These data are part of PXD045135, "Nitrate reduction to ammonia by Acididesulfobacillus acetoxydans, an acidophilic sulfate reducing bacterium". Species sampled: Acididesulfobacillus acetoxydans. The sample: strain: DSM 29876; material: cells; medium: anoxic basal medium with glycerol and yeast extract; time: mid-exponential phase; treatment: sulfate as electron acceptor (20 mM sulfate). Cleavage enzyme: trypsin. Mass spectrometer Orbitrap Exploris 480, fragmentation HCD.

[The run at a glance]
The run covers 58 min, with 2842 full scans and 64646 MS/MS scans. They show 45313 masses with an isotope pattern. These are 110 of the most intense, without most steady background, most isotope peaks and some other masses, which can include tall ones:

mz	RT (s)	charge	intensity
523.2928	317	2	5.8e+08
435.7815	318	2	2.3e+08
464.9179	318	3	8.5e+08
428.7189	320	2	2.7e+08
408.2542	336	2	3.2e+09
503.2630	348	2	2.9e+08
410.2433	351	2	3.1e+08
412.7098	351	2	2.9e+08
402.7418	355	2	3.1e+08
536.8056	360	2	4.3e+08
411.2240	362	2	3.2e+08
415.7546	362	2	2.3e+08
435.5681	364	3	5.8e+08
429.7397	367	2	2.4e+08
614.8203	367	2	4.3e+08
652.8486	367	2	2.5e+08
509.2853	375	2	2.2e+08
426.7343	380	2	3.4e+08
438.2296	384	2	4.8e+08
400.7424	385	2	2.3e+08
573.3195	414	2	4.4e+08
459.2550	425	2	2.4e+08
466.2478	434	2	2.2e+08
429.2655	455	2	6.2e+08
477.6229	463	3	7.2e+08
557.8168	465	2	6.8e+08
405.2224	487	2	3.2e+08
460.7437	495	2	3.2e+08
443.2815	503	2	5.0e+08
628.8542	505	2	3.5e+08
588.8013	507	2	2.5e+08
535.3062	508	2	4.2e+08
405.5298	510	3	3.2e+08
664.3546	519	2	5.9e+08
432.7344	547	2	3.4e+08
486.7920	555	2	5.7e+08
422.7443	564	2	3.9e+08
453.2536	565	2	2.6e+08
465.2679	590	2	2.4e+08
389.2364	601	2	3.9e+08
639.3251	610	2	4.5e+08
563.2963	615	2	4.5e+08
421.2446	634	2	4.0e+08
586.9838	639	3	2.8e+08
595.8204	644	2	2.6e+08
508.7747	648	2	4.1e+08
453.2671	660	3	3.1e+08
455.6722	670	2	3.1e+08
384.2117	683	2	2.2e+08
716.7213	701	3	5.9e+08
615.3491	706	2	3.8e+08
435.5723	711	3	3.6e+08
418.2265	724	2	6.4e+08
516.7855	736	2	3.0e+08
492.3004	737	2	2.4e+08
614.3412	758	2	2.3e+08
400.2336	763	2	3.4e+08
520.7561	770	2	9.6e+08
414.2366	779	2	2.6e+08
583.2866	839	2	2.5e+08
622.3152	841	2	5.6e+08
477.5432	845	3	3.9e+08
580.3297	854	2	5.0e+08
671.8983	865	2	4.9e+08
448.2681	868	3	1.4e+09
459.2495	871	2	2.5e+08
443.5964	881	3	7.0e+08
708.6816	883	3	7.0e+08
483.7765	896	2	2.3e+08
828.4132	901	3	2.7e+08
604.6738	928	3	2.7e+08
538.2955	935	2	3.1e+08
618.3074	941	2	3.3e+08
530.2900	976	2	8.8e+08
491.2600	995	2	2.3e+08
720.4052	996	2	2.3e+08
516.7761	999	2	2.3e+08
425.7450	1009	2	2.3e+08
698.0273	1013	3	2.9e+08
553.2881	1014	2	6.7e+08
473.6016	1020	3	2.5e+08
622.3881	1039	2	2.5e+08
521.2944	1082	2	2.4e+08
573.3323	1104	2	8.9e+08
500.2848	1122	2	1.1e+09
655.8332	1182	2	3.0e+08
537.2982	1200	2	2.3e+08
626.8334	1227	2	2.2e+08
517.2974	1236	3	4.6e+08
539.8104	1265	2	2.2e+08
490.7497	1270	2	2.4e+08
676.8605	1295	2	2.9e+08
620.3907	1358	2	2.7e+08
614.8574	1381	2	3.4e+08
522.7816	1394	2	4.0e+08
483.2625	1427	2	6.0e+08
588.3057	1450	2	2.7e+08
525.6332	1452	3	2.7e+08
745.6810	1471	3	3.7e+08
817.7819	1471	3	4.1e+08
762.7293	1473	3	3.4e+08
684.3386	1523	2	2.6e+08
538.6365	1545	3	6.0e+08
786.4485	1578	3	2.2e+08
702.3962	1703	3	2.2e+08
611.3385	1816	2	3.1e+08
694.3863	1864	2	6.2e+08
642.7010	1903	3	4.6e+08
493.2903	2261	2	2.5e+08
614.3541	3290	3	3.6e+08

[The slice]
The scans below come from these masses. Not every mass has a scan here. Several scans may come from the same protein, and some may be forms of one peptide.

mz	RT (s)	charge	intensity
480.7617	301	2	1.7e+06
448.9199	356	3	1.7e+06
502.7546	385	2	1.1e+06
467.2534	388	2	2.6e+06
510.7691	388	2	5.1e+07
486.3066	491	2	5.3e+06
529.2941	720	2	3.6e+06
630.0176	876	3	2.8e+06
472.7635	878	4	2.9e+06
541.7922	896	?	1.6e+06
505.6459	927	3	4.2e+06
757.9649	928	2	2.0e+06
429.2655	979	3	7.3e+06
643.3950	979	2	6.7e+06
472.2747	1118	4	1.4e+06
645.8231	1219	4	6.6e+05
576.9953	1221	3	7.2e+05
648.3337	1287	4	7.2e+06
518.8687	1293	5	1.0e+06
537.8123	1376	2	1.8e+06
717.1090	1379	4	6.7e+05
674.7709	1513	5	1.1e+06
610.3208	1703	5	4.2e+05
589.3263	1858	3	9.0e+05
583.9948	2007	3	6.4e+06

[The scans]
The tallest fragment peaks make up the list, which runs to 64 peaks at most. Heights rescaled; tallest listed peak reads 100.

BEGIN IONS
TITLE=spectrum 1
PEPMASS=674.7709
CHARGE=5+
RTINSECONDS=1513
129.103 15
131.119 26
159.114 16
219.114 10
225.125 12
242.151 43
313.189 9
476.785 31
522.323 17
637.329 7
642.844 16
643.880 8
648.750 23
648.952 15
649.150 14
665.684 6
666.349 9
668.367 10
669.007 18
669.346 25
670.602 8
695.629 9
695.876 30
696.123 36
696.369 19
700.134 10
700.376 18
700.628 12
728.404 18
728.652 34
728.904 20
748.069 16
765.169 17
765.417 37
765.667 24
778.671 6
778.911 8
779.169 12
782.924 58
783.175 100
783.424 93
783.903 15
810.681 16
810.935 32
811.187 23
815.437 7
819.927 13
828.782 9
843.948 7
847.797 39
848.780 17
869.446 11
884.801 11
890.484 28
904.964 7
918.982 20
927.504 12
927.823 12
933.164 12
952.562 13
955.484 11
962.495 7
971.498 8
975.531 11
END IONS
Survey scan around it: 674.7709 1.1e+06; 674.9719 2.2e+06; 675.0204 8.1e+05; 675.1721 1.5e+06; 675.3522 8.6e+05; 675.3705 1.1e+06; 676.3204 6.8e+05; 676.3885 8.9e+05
Matched peaks:
y10 2+	522.323
y12 2+ +KD	643.880
y20 3+	748.069
y23 3+ +GGK	828.782
y24 3+ +G	847.797
y25 3+ +Q	890.484
y26 3+ +Q	933.164
b2 +LQ	242.151
b3 +A	313.189
b14 2+	728.404
b2-NH3	225.125
b8-NH3	869.446
b14 2+ 13C	728.904
Assignment: LQAFIQQGGGKPVMVREEDKDLGTASGLLRR
ID confidence: 90%

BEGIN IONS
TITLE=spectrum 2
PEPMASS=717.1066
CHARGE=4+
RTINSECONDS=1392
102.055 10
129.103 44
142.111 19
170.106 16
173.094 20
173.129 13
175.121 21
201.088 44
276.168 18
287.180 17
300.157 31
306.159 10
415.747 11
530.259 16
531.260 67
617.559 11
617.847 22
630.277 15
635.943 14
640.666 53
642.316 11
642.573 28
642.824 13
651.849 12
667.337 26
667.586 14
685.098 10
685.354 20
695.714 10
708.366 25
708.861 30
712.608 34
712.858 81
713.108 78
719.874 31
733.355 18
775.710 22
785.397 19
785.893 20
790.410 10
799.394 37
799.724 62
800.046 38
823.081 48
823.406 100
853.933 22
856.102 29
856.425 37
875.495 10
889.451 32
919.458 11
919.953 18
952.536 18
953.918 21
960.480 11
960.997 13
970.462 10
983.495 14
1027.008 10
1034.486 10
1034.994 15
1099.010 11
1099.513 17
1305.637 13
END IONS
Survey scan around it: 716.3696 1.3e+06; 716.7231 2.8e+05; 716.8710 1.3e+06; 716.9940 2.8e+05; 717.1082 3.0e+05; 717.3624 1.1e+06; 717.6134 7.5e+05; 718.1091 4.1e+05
Matched peaks:
y1 +R	175.121
y4 2+ +IRE	287.180
y6 2+ +KE	415.747
y11 2+	719.874
y12 2+ +M	785.397
y13 2+ +H	853.933
y14 2+ +M	919.458
y16 2+ +ET	1034.486
y17 2+ +E	1099.010
y18 3+ +K	775.710
y19 3+ +A	799.394
y20 3+ +A	823.081
y21 3+ +V	856.102
b2 +EA	201.088
b3 +V	300.157
y5-NH3	685.354
y10-NH3 2+	642.824
a1	102.055
a2	173.094
precursor-H2O 4+	712.608
precursor-NH3 4+	712.858
precursor-NH3 4+ 13C	713.108
y12 2+ 13C	785.893
y19 3+ 13C	799.724
y14 2+ 13C	919.953
y16 2+ 13C	1034.994
y17 2+ 13C	1099.513
Assignment: EAVVAAKEETMHMHNEVEKEIRER
ID confidence: 99%

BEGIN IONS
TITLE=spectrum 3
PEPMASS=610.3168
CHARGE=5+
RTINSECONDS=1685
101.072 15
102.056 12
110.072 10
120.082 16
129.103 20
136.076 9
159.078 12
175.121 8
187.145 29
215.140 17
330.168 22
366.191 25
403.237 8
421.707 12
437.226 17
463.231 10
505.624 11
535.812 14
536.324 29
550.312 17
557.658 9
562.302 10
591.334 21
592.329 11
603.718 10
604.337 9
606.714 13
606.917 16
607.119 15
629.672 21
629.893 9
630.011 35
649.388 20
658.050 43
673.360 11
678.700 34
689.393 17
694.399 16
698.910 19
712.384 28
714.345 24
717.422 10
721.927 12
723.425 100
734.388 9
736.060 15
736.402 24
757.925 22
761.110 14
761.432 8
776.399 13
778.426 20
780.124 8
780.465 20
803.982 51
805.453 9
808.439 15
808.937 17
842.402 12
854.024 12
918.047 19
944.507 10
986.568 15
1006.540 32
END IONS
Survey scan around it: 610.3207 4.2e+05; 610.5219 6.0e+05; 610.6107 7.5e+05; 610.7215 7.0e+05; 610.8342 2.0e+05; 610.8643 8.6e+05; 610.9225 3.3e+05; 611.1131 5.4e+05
Matched peaks:
y1 +R	175.121
y9 2+	535.812
y10 2+ +H	604.337
y10 3+	403.237
y12 2+ +GL	689.393
y13 2+ +H	757.925
y13 3+	505.624
y15 3+ +GV	557.658
y16 3+ +T	591.334
y17 3+ +D	629.672
y18 3+ +F	678.700
y19 3+ +T	712.384
y20 3+ +A	736.060
b6	714.345
b7 +Q	842.402
b7 2+	421.707
precursor-H2O 5+	606.714
precursor-NH3 5+	606.917
Q immonium	101.072
E immonium	102.056
H immonium	110.072
F immonium	120.082
precursor-NH3 5+ 13C	607.119
y17 3+ 13C	630.011
Assignment: IREEGEQATFDTGVHGLHPELVRMLGR
ID confidence: 90%

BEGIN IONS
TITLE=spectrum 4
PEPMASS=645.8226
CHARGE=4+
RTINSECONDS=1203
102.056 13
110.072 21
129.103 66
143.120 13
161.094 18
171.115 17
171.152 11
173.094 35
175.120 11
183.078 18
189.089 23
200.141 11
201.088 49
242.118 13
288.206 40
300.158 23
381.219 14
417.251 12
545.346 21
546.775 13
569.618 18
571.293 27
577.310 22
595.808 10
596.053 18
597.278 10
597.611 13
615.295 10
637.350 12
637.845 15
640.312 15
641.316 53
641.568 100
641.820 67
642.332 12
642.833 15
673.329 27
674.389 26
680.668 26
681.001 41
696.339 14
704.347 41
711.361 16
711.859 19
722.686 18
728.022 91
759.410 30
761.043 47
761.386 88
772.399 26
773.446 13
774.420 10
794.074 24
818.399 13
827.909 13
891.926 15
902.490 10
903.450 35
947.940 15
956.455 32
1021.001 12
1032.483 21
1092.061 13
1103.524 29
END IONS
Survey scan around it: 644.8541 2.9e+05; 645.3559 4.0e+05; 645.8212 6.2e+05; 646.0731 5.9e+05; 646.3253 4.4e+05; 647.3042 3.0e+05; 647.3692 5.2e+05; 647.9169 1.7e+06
Compared with scan 2, the neutral mass is about 285.14 Da lighter. Shared peaks include that scan's b2, b3 and y1. Shifted by that mass, divided by the ion's charge: scan 2's y11 2+ to 577.310 (y9 2+ here), y12 2+ to 642.833 (y10 2+ here), y13 2+ to 711.361 (y11 2+ here), y16 2+ to 891.926 (y14 2+ here), y17 2+ to 956.455 (y15 2+ here).
Matched peaks:
y1 +R	175.120
y2 +I	288.206
y3 +E	417.251
y4 +K	545.346
y5 +E	674.389
y6 +V	773.446
y7 +E	902.490
y9 2+ +HN	577.310
y10 2+ +M	642.833
y11 2+ +H	711.361
y14 2+ +ETM	891.926
y15 2+ +E	956.455
y16 3+ +K	680.668
y17 3+ +A	704.347
y18 3+ +A	728.022
y19 3+ +V	761.043
y20 3+ +V	794.074
y20 4+	595.808
b2 +EA	201.088
b3 +V	300.158
y13-H2O 2+	818.399
y15-NH3 2+	947.940
b2-H2O	183.078
b4-H2O	381.219
b11-H2O 2+	571.293
b12-NH3 2+	640.312
a1	102.056
a2	173.094
precursor-H2O 4+	641.316
precursor-NH3 4+	641.568
int. AV-CO	143.120
int. AV	171.115
int. AK	200.141
H immonium	110.072
y20 4+ 13C	596.053
precursor-NH3 4+ 13C	641.820
y16 3+ 13C	681.001
y11 2+ 13C	711.859
Assignment: EAVVAAKEETMHMHNEVEKEIR
ID confidence: 99%

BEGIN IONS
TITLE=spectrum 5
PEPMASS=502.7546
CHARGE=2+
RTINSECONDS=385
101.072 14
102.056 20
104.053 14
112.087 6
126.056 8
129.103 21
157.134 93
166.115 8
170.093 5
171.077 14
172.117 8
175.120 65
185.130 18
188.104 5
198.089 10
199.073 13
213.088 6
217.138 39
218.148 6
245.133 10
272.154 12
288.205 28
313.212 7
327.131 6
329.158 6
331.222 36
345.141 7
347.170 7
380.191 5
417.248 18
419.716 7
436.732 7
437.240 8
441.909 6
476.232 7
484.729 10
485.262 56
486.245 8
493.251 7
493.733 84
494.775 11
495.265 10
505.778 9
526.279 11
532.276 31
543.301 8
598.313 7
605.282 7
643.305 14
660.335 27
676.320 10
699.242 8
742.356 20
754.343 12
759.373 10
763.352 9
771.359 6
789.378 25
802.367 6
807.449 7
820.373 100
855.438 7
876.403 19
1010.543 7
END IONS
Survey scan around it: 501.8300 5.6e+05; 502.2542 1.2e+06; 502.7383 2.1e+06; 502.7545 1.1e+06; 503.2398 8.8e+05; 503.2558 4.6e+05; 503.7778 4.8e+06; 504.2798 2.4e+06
Matched peaks:
y2 +AK	218.148
y5 +EEE	605.282
y6 +A	676.320
y7 +S	763.352
y8 +G	820.373
b2 +AI	185.130
y1-H2O	129.103
y8-H2O	802.367
a2	157.134
int. GSAE	345.141
E immonium	102.056
Assignment: AIGSAEEEAK
ID confidence: 95%

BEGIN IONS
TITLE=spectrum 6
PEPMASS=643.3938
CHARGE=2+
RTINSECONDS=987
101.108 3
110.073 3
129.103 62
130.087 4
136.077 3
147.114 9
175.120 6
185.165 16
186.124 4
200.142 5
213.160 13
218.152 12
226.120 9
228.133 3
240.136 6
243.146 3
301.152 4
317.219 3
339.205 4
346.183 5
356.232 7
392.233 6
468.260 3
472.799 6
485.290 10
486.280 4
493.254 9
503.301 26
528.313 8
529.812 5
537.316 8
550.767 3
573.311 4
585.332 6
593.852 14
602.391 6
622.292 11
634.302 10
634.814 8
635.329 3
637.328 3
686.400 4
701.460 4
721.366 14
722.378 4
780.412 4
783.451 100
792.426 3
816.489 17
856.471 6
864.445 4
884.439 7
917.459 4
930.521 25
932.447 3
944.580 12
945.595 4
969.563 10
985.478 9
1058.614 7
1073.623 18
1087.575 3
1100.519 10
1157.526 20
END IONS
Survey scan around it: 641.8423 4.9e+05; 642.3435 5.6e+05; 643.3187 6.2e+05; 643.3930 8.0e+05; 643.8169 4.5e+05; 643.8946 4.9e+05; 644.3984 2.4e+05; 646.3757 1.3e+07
Matched peaks:
y1 +K	147.114
y2 +A	218.152
y3 +V	317.219
y6 +TLA	602.391
y7 +V	701.460
y8 +D	816.489
y9 +K	944.580
y9 2+	472.799
y10 +E	1073.623
y10 2+	537.316
y11 2+ +L	593.852
b2 +VL	213.160
b5 +EKD	585.332
b9	969.563
b9 2+	485.290
y1-H2O	129.103
y1-NH3	130.087
y2-H2O	200.142
y10-H2O 2+	528.313
a2	185.165
K immonium	101.108
Assignment: VLEKDVTLAVAK
ID confidence: 99%
Probable second peptide in the scan: LNKFPLVQNGR (2+, m/z 643.37): y1 175.120, y3 346.183, b3 356.232, b4 503.301, y5 573.311, y6 686.400, y7 783.451, y8 930.521, y9 1058.614

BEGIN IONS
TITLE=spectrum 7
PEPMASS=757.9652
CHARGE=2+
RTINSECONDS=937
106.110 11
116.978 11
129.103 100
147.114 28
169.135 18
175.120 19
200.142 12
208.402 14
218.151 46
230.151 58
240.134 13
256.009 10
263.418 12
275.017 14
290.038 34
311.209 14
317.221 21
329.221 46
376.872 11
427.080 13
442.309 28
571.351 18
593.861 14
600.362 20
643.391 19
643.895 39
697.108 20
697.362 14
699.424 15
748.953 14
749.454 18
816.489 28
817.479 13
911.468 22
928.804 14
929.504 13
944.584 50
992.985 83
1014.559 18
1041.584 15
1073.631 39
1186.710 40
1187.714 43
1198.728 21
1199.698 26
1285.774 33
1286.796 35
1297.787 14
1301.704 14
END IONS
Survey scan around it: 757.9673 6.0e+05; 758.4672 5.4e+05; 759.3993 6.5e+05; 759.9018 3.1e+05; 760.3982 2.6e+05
Compared with scan 6, the neutral mass is about 229.14 Da heavier. Recurring here: that scan's y1, y2, y3, y8, y9, y10 and y11 2+. Moved by the same mass: scan 6's b2 to 442.309 (b4 here), b9 to 1198.728 (b11 here).
Matched peaks:
y1 +K	147.114
y2 +A	218.151
y3 +V	317.221
y8	816.489
y9 +K	944.584
y10 +E	1073.631
y11 +L	1186.710
y11 2+	593.861
y12 +V	1285.774
y12 2+	643.391
b2 +TK	230.151
b3 +V	329.221
b4 +L	442.309
b5 +E	571.351
b11	1198.728
b12 +V	1297.787
y1-H2O	129.103
y2-H2O	200.142
b3-H2O	311.209
precursor-H2O 2+	748.953
precursor-NH3 2+	749.454
y11 13C	1187.714
Assignment: TKVLEKDVTLAVAK
ID confidence: 99%

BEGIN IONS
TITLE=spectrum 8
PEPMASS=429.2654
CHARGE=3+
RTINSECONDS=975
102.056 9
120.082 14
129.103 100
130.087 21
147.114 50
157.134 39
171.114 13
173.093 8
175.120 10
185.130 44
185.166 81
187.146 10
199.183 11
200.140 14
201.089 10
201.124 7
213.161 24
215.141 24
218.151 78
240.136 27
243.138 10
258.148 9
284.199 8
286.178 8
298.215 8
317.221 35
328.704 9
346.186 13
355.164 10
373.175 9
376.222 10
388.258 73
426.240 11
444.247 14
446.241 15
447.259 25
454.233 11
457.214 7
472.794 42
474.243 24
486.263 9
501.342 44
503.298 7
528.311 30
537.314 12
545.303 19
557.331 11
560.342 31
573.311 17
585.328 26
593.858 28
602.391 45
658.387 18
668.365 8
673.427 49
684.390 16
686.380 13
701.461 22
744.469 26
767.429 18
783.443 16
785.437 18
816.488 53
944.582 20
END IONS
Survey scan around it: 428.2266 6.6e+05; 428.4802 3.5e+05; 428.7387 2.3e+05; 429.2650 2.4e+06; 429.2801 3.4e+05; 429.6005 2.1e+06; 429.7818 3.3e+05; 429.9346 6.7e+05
The same neutral mass as scan 6, in a different charge state and at about the same time. The peaks in common include that scan's y3, y6, y7, y8, y9, y9 2+, y10 2+ and y11 2+.
Matched peaks:
y1 +K	147.114
y2 +A	218.151
y3 +V	317.221
y4 +A	388.258
y5 +L	501.342
y6 +T	602.391
y7 +V	701.461
y8 +D	816.488
y9 +K	944.582
y9 2+	472.794
y10 2+ +E	537.314
y11 2+ +L	593.858
b2 +VL	213.161
b5 +EKD	585.328
y1-H2O	129.103
y1-NH3	130.087
y2-H2O	200.140
y2-NH3	201.124
y10-H2O 2+	528.311
b7-H2O	767.429
a2	185.166
a5	557.331
int. AV	171.114
int. TL-CO	187.146
int. TL	215.141
int. EK-H2O	240.136
int. EK	258.148
int. LAV	284.199
int. TLA	286.178
int. EKD-H2O	355.164
int. EKD	373.175
int. KDVT	444.247
E immonium	102.056
Assignment: VLEKDVTLAVAK
ID confidence: 99%
Probable second peptide in the scan: LALIATQK (2+, m/z 429.28): b2 185.130, b3 298.215, y3 376.222, y4 447.259, y5 560.342, y6 673.427, y7 744.469

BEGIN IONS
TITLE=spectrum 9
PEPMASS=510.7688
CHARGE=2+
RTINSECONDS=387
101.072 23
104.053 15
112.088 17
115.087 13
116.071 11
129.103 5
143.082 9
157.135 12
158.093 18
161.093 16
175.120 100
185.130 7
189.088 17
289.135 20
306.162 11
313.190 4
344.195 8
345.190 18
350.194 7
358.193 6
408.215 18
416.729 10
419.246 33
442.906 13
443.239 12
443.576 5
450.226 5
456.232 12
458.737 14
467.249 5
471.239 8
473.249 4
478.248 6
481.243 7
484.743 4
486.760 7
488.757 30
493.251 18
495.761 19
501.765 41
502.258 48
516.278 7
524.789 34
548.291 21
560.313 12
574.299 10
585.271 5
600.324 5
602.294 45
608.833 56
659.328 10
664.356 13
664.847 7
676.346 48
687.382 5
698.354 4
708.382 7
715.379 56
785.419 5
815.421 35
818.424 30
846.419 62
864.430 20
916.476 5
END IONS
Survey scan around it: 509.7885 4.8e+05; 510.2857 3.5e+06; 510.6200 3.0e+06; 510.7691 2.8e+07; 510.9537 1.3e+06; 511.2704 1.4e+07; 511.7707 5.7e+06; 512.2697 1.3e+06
Matched peaks:
y1 +R	175.120
y2 +M	306.162
y3 +L	419.246
y4 +E	548.291
y5 +Q	676.346
y6 2+ +R	416.729
y7 2+ +T	467.249
b2 +ST	189.088
b3 +R	345.190
b4 +Q	473.249
b5 +E	602.294
b6 +L	715.379
b6 2+	358.193
b7 +M	846.419
y1-NH3	158.093
y2-NH3	289.135
y5-NH3	659.328
y6-NH3	815.421
y6-NH3 2+	408.215
y7-NH3	916.476
y7-NH3 2+	458.737
b5-NH3	585.271
b6-NH3	698.354
a2	161.093
a5	574.299
a6	687.382
a7	818.424
precursor-H2O 2+	501.765
precursor-NH3 2+	502.258
Q immonium	101.072
M immonium	104.053
R-NH3 immonium	112.088
Assignment: STRQELMR
ID confidence: 99%

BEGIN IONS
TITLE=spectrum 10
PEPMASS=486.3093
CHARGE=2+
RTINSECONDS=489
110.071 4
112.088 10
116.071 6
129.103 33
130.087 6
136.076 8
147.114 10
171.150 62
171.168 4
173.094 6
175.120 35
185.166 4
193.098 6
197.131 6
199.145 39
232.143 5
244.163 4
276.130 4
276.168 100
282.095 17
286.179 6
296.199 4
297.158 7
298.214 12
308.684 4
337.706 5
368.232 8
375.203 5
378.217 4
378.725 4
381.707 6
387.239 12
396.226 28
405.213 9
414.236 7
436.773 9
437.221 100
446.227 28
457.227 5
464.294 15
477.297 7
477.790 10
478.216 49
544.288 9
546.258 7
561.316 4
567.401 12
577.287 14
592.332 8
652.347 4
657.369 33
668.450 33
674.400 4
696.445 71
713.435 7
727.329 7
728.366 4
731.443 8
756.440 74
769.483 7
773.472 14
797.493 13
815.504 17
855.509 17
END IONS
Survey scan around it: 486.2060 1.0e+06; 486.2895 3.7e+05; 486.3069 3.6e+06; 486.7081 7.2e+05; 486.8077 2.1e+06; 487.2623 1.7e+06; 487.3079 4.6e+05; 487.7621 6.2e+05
Matched peaks:
y1 +R	175.120
y2 +T	276.168
y3 +E	405.213
y4 +R	561.316
y5 +I	674.400
y5 2+	337.706
y6 +V	773.472
y6 2+	387.239
y7 2+ +V	436.773
b2 +VV	199.145
b3 +V	298.214
b5 +IR	567.401
b6 +E	696.445
b7 +T	797.493
y4-NH3	544.288
y5-NH3	657.369
y6-NH3	756.440
y6-NH3 2+	378.725
y7-NH3	855.509
a2	171.150
a6	668.450
precursor-H2O 2+	477.297
precursor-NH3 2+	477.790
R-NH3 immonium	112.088
Assignment: VVVIRETR
ID confidence: 99%

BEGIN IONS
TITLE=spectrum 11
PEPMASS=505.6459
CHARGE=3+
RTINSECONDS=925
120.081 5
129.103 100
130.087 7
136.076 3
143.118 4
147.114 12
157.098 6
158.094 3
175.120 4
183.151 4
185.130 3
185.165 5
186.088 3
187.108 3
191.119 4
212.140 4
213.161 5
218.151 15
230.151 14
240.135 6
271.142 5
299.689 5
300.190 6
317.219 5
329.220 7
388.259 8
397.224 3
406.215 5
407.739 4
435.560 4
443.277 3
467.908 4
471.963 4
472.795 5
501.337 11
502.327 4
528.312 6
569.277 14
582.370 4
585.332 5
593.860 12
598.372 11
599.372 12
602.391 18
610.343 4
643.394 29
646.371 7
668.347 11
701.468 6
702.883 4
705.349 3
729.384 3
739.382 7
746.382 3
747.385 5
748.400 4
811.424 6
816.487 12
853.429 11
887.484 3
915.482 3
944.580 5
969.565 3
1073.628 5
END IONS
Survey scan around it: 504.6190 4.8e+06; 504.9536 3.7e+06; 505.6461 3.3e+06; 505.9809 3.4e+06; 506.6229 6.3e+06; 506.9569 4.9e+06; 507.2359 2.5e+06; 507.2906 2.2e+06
The same neutral mass as scan 7, in a different charge state and at about the same time. Shared peaks include that scan's y1, y2, y3, y8, y9, y10, y11 2+ and y12 2+.
Matched peaks:
y1 +K	147.114
y2 +A	218.151
y3 +V	317.219
y4 +A	388.259
y5 +L	501.337
y6 +T	602.391
y8 +DV	816.487
y9 +K	944.580
y9 2+	472.795
y10 +E	1073.628
y11 2+ +L	593.860
y12 2+ +V	643.394
y13 3+ +K	471.963
b2 +TK	230.151
b3 +V	329.220
b7 2+	407.739
y1-H2O	129.103
y1-NH3	130.087
y3-NH3	300.190
y10-H2O 2+	528.312
b2-H2O	212.140
Assignment: TKVLEKDVTLAVAK
ID confidence: 99%

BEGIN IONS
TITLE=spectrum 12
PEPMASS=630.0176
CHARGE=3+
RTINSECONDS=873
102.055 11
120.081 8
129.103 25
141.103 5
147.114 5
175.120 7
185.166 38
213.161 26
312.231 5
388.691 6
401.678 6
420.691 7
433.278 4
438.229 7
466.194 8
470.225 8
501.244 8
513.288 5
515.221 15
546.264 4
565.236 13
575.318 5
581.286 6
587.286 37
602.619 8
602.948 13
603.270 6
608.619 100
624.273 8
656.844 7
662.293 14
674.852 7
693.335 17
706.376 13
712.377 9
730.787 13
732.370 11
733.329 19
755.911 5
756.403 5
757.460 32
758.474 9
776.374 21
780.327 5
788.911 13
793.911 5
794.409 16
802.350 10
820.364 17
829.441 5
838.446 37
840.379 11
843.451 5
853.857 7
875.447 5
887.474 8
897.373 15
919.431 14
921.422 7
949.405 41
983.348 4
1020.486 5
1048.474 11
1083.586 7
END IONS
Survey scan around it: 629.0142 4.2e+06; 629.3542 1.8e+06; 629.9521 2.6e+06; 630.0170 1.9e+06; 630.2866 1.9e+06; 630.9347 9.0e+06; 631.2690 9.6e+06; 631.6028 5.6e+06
Matched peaks:
y1 +K	147.114
y4 +GKT	433.278
y8	757.460
y12	1083.586
y15 2+ +AGH	674.852
y16 2+ +D	732.370
y17 2+ +I	788.911
y18 2+ +V	838.446
b2 +IV	213.161
b3 +V	312.231
y1-H2O	129.103
y18-H2O 2+	829.441
a2	185.166
Assignment: IVVIDAGHGGPDPGAVGKTK
ID confidence: 90%
Probable second peptide in the scan: RQDDFASEVM[Oxidation]KEM[Oxidation]NR (3+, m/z 629.95): y1 175.120, b4 515.221, b5 662.293, y5 693.335, b6 733.329, b7 820.364, y6 840.379, b8 949.405, b9 1048.474

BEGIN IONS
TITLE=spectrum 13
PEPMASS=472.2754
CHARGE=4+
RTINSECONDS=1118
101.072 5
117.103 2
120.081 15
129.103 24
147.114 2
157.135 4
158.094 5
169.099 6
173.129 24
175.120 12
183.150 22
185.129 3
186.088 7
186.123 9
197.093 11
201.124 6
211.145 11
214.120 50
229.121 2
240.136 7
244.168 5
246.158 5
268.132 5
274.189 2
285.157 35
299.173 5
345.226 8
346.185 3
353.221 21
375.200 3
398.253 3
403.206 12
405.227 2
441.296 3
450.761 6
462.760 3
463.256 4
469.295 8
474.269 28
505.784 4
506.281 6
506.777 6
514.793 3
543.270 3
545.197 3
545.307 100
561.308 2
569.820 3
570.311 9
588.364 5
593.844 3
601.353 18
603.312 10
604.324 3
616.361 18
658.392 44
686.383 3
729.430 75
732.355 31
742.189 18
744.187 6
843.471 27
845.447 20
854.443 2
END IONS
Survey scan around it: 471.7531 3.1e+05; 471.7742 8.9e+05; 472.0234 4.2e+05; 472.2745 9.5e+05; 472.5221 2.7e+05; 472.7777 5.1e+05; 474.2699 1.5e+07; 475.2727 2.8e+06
Matched peaks:
y1 +R	175.120
y2 +V	274.189
y3 +M	405.227
y5 +PV	601.353
y9 2+	450.761
y10 2+ +Q	514.793
b3 +RLQ	398.253
b4 +A	469.295
b5 +F	616.361
y1-NH3	158.094
y10-NH3 2+	506.281
b11-NH3 2+	570.311
a4	441.296
a5	588.364
Q immonium	101.072
F immonium	120.081
Assignment: RLQAFIQQGGGKPVMVR selected as M+1
ID confidence: 95%

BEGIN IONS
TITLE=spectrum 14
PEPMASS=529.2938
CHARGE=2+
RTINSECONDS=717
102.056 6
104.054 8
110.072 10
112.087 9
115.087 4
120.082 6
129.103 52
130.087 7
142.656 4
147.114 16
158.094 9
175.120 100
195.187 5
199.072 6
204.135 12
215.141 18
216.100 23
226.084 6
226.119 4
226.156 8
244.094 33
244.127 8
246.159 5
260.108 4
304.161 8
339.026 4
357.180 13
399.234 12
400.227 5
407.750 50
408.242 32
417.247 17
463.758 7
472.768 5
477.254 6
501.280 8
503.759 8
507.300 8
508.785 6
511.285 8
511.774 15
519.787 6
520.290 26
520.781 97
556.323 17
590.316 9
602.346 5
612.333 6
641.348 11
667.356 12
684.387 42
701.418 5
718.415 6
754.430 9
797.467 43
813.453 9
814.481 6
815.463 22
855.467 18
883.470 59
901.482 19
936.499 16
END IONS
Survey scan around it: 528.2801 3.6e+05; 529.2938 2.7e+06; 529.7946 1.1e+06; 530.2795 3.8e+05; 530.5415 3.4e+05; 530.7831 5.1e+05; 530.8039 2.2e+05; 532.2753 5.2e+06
Matched peaks:
y1 +R	175.120
y2 +E	304.161
y3 +L	417.247
y5 +QR	701.418
y6 +L	814.481
y6 2+	407.750
b2 +NE	244.094
b3 +L	357.180
b5 +QR	641.348
b6 +L	754.430
b7 +E	883.470
y1-NH3	158.094
y3-H2O	399.234
y3-NH3	400.227
y4-NH3	556.323
y5-NH3	684.387
y6-NH3	797.467
y7-NH3 2+	463.758
b2-H2O	226.084
a2	216.100
precursor-H2O 2+	520.290
precursor-NH3 2+	520.781
E immonium	102.056
R-NH3 immonium	112.087
Assignment: NELQRLER
ID confidence: 95%

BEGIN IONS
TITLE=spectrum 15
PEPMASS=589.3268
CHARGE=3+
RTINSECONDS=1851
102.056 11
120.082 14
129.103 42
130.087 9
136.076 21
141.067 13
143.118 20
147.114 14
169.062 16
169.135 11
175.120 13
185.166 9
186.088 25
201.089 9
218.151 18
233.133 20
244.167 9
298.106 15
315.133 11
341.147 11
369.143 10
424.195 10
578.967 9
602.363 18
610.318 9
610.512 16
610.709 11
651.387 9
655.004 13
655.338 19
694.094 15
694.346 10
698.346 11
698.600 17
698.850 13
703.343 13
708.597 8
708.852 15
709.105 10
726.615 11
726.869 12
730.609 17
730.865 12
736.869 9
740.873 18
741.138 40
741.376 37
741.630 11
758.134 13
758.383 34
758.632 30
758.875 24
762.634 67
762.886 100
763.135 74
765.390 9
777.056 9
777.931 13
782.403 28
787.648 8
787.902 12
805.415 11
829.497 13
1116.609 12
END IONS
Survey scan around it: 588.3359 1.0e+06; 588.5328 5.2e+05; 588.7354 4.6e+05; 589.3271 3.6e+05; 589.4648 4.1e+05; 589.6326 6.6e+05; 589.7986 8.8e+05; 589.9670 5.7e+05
Matched peaks:
y1 +R	175.120
y5	602.363
y7 +NL	829.497
y10 +DTA	1116.609
b3 +M[Oxidation]LY	424.195
b6 +LLD	765.390
a2	233.133
Y immonium	136.076
Assignment: M[Oxidation]LYLLDTANLADIKR
ID confidence: 90%

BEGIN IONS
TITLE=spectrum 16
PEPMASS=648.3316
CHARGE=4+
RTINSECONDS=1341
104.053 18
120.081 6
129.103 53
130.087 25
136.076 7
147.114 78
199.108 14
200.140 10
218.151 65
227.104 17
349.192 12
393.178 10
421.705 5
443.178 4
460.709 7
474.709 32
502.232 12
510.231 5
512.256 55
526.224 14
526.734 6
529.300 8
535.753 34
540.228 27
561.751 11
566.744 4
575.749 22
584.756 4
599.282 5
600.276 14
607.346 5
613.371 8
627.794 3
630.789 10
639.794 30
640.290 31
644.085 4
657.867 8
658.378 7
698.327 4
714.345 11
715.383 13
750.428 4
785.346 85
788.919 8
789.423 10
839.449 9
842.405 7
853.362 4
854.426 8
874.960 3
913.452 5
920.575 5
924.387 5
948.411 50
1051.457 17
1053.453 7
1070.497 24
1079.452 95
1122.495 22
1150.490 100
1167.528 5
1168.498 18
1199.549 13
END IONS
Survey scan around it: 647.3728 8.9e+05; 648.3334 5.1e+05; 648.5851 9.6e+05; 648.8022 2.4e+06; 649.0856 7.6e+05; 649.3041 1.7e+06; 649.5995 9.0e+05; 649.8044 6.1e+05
Against scan 3, this peptide measures about 457.25 Da lighter. Shared peaks include scan 3's b6, b7 and b7 2+. Moved by the same mass, divided by the ion's charge: scan 3's y13 2+ to 529.300 (y9 2+ here).
Matched peaks:
y5	613.371
y6 +H	750.428
y9 2+ +HGL	529.300
y11 2+ +GV	607.346
y12 2+ +T	657.867
y13 2+ +D	715.383
y14 2+ +F	788.919
y15 2+ +T	839.449
y16 2+ +A	874.960
b6	714.345
b7 +Q	842.405
b7 2+	421.705
F immonium	120.081
y14 2+ 13C	789.423
Assignment: IREEGEQATFDTGVHGLHPELVR
ID confidence: 90%

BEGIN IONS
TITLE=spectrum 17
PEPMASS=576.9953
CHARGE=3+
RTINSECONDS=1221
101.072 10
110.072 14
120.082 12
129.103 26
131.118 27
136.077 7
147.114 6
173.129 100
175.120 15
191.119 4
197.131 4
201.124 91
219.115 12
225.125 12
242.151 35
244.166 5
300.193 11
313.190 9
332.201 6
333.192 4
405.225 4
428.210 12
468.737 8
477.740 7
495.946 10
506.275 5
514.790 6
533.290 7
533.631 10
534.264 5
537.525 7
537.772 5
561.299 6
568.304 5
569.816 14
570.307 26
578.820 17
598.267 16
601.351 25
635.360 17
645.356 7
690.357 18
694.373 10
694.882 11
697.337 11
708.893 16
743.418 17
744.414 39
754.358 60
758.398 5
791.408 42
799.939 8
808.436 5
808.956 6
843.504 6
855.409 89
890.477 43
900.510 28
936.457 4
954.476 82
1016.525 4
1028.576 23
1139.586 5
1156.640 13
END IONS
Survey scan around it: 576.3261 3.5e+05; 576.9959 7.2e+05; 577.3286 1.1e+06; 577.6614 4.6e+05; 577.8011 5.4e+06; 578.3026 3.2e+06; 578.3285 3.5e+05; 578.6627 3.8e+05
Matched peaks:
y1 +R	175.120
y3 +MV	405.225
y5 +PV	601.351
y8 +GGK	843.504
y9 +G	900.510
y10 +Q	1028.576
y10 2+	514.790
y11 +Q	1156.640
y11 2+	578.820
y12 2+ +I	635.360
y13 2+ +F	708.893
y14 2+ +A	744.414
y15 2+ +Q	808.436
b2 +LQ	242.151
b3 +A	313.190
y10-NH3 2+	506.275
y11-NH3	1139.586
y11-NH3 2+	570.307
y15-NH3 2+	799.939
b2-NH3	225.125
int. AFI	332.201
Q immonium	101.072
F immonium	120.082
Assignment: LQAFIQQGGGKPVMVR
ID confidence: 99%
Probable second peptide in the scan: TVVTGVEM[Oxidation]FR (2+, m/z 577.80): b2 201.124, b3 300.193, y4 598.267, y5 697.337, y6 754.358, y7 855.409, y8 954.476

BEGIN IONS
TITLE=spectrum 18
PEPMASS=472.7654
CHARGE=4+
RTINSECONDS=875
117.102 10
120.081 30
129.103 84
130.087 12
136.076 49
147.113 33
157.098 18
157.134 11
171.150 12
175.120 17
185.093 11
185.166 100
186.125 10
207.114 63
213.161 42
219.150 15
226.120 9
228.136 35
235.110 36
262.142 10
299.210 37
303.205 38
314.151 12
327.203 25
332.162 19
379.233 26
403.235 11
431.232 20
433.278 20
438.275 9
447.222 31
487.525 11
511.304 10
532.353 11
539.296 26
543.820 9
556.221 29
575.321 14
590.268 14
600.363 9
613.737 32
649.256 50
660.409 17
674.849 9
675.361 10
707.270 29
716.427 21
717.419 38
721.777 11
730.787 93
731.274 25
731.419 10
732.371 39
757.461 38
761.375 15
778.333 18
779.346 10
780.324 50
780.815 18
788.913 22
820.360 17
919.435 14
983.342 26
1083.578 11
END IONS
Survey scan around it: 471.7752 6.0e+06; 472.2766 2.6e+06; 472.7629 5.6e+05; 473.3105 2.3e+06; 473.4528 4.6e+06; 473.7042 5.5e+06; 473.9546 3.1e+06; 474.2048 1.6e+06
The same neutral mass as scan 12, in a different charge state and at about the same time. Recurring here: scan 12's b2, y1, y4, y8, y12, y15 2+, y16 2+ and y17 2+.
Matched peaks:
y1 +K	147.113
y4 +GKT	433.278
y5 +V	532.353
y7 +GA	660.409
y8 +P	757.461
y8 2+	379.233
y12	1083.578
y15 2+ +AGH	674.849
y16 2+ +D	732.371
y17 2+ +I	788.913
b2 +IV	213.161
b8 2+	403.235
y1-H2O	129.103
y1-NH3	130.087
a2	185.166
int. PGA	226.120
int. GAV	228.136
Assignment: IVVIDAGHGGPDPGAVGKTK
ID confidence: 99%

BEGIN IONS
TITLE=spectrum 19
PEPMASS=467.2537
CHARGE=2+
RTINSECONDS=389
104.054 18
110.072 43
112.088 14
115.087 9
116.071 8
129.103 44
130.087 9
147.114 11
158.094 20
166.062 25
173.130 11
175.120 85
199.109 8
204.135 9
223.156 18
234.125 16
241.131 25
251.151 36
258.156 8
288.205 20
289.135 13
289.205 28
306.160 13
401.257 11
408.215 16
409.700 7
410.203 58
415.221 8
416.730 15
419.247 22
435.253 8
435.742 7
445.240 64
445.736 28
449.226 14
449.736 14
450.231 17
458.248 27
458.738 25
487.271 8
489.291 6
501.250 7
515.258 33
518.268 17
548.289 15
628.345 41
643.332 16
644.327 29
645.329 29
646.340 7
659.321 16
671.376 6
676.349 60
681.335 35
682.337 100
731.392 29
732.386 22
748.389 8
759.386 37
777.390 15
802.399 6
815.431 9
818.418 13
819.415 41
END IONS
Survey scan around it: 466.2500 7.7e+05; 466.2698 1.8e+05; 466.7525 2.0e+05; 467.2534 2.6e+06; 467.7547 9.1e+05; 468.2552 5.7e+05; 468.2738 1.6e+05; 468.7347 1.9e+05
Relative to scan 9, the neutral mass is about 87.03 Da lighter. The two peak together, so the shorter may have broken off the longer in the ion source. Recurring here: that scan's y1, y2, y3, y4, y5 and y6 2+. Shifted by that mass: that scan's b3 to 258.156 (b2 here), b5 to 515.258 (b4 here), b6 to 628.345 (b5 here), b7 to 759.386 (b6 here).
Matched peaks:
y1 +R	175.120
y2 +M	306.160
y3 +L	419.247
y4 +E	548.289
y5 +Q	676.349
y6 2+ +R	416.730
b2 +TR	258.156
b4 +QE	515.258
b5 +L	628.345
b6 +M	759.386
y1-NH3	158.094
y2-NH3	289.135
y5-NH3	659.321
y6-NH3	815.431
y6-NH3 2+	408.215
b2-NH3	241.131
a6	731.392
precursor-H2O 2+	458.248
precursor-NH3 2+	458.738
M immonium	104.054
R-NH3 immonium	112.088
Assignment: TRQELMR
ID confidence: 99%

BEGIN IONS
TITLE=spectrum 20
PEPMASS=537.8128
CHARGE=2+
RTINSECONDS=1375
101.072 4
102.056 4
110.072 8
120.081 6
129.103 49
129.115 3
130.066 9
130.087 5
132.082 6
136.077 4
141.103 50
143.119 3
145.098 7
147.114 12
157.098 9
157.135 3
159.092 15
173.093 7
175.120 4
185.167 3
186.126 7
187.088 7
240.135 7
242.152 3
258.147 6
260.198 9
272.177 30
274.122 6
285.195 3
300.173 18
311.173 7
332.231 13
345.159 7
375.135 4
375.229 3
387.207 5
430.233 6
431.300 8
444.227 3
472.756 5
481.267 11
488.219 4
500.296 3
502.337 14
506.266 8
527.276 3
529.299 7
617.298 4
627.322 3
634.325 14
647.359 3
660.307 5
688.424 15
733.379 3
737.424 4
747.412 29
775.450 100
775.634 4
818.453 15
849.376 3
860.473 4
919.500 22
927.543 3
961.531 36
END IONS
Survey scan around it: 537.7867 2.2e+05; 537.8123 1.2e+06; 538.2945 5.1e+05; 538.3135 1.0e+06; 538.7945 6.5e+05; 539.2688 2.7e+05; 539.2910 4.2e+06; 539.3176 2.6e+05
Matched peaks:
y1 +K	147.114
y3 +GK	332.231
y4 +V	431.300
y5 +A	502.337
y6 +W	688.424
y7 +S	775.450
y8 +W	961.531
y8 2+	481.267
b2 +IW	300.173
b3 +S	387.207
y1-H2O	129.103
y1-NH3	130.087
y8-NH3 2+	472.756
a2	272.177
precursor-NH3 2+	529.299
int. GK	186.126
int. WS	274.122
int. VGK	285.195
int. SWA	345.159
int. SWAV	444.227
W immonium	159.092
Assignment: IWSWAVGKK
ID confidence: 99%
Probable second peptide in the scan: GVTALQMDIK (2+, m/z 538.30): b2 157.098, b3 258.147, y2 260.198, y4 506.266, y5 634.325, y6 747.412, y7 818.453, y8 919.500

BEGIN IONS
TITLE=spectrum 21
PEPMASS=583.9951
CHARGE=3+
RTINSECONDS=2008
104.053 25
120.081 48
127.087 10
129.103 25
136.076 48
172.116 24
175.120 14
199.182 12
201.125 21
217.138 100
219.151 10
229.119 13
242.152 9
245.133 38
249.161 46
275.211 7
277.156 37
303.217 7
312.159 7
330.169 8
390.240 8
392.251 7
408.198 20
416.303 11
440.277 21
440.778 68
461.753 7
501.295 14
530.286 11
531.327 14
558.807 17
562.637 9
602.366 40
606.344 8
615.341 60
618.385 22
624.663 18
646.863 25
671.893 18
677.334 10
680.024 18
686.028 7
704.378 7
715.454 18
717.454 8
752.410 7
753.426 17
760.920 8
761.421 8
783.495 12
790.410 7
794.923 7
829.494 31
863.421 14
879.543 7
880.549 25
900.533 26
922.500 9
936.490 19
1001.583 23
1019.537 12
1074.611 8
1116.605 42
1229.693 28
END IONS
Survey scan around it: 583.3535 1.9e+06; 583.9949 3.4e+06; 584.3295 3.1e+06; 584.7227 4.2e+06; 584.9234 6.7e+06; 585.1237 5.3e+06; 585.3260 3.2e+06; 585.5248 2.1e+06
Relative to scan 15, the neutral mass is about 16.00 Da lighter. Recurring here: that scan's y1, y5, y7 and y10. Shifted by that mass: that scan's b3 to 408.198.
Matched peaks:
y1 +R	175.120
y2 +K	303.217
y3 +I	416.303
y4 +D	531.327
y5 +A	602.366
y6 +L	715.454
y7 +N	829.494
y8 +A	900.533
y9 +T	1001.583
y9 2+	501.295
y10 +D	1116.605
y10 2+	558.807
y11 +L	1229.693
y12 2+ +L	671.893
y13 2+ +Y	753.426
b2 +ML	245.133
b3 +Y	408.198
y11-H2O 2+	606.344
a2	217.138
int. LD-CO	201.125
int. LD	229.119
int. LY-CO	249.161
int. LY	277.156
int. LDT-H2O	312.159
int. LDT	330.169
int. LYL	390.240
M immonium	104.053
Y immonium	136.076
Assignment: MLYLLDTANLADIKR
ID confidence: 99%

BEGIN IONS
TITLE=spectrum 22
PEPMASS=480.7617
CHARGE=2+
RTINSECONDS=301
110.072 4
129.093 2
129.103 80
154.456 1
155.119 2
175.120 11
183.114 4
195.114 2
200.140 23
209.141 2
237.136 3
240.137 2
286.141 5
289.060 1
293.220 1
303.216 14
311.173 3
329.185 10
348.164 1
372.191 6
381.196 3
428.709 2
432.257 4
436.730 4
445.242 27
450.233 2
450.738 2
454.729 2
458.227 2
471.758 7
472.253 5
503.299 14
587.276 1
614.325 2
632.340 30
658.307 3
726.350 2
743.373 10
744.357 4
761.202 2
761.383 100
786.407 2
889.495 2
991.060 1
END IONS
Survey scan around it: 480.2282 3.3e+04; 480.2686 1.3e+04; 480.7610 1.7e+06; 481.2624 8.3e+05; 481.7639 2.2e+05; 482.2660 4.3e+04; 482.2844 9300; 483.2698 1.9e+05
Matched peaks:
y1 +R	175.120
y2 +K	303.216
y3 +E	432.257
y4 +A	503.299
y5 +E	632.340
y6 +E	761.383
y6 2+	381.196
y7 2+ +K	445.242
b2 +AK	200.140
b3 +E	329.185
b4 +E	458.227
b6 +AE	658.307
b7 +K	786.407
y5-H2O	614.325
y6-H2O	743.373
y6-NH3	744.357
y6-H2O 2+	372.191
y7-NH3 2+	436.730
b2-NH3	183.114
b3-H2O	311.173
precursor-H2O 2+	471.758
precursor-NH3 2+	472.253
Assignment: AKEEAEKR
ID confidence: 99%

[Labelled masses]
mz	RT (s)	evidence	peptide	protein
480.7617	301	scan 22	AKEEAEKR	rny
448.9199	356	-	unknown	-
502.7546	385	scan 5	AIGSAEEEAK	rny
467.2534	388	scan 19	TRQELMR	Winged helix-turn-helix DNA-binding domain protein (A0A8S0XDA1)
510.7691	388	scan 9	STRQELMR	Winged helix-turn-helix DNA-binding domain protein (A0A8S0XDA1)
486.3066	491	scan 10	VVVIRETR	rny
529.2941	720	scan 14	NELQRLER	rny
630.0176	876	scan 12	IVVIDAGHGGPDPGAVGKTK	N-acetylmuramoyl-L-alanine amidase (A0A8S0W6V9)
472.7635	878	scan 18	IVVIDAGHGGPDPGAVGKTK	N-acetylmuramoyl-L-alanine amidase (A0A8S0W6V9)
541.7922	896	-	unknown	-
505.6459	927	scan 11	TKVLEKDVTLAVAK	N-acetylmuramoyl-L-alanine amidase (A0A8S0W6V9)
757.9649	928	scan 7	TKVLEKDVTLAVAK	N-acetylmuramoyl-L-alanine amidase (A0A8S0W6V9)
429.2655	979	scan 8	VLEKDVTLAVAK	N-acetylmuramoyl-L-alanine amidase (A0A8S0W6V9)
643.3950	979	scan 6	VLEKDVTLAVAK	N-acetylmuramoyl-L-alanine amidase (A0A8S0W6V9)
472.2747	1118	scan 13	RLQAFIQQGGGKPVMVR selected as M+1	N-acetylmuramoyl-L-alanine amidase (A0A8S0W6V9)
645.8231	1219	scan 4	EAVVAAKEETMHMHNEVEKEIR	rny
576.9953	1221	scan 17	LQAFIQQGGGKPVMVR	N-acetylmuramoyl-L-alanine amidase (A0A8S0W6V9)
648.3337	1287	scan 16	IREEGEQATFDTGVHGLHPELVR	rny
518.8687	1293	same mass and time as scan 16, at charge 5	IREEGEQATFDTGVHGLHPELVR	rny
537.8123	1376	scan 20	IWSWAVGKK	N-acetylmuramoyl-L-alanine amidase (A0A8S0W6V9)
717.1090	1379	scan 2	EAVVAAKEETMHMHNEVEKEIRER	rny
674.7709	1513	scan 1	LQAFIQQGGGKPVMVREEDKDLGTASGLLRR	N-acetylmuramoyl-L-alanine amidase (A0A8S0W6V9)
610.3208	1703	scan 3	IREEGEQATFDTGVHGLHPELVRMLGR	rny
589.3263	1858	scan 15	M[Oxidation]LYLLDTANLADIKR	Transaldolase (A0A8S0W1Y0)
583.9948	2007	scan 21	MLYLLDTANLADIKR	Transaldolase (A0A8S0W1Y0)

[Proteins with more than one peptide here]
- Scans 1, 6, 7, 8, 11, 12, 13, 17, 18 and 20: 7 peptides of N-acetylmuramoyl-L-alanine amidase (DEACI_0841, A0A8S0W6V9). These scans cover residues 36-108 of its 241 residues.
- Scans 2, 3, 4, 5, 10, 14, 16 and 22: 8 peptides of Ribonuclease Y (rny, A0A8S0WH74). These scans cover residues 35-44, 60-83, 85-92, 178-185, 295-321 and 503-510 of its 516 residues.
- Scans 9 and 19: 2 peptides of Winged helix-turn-helix DNA-binding domain protein (DEACI_2114, A0A8S0XDA1). These scans cover residues 78-85 of its 123 residues.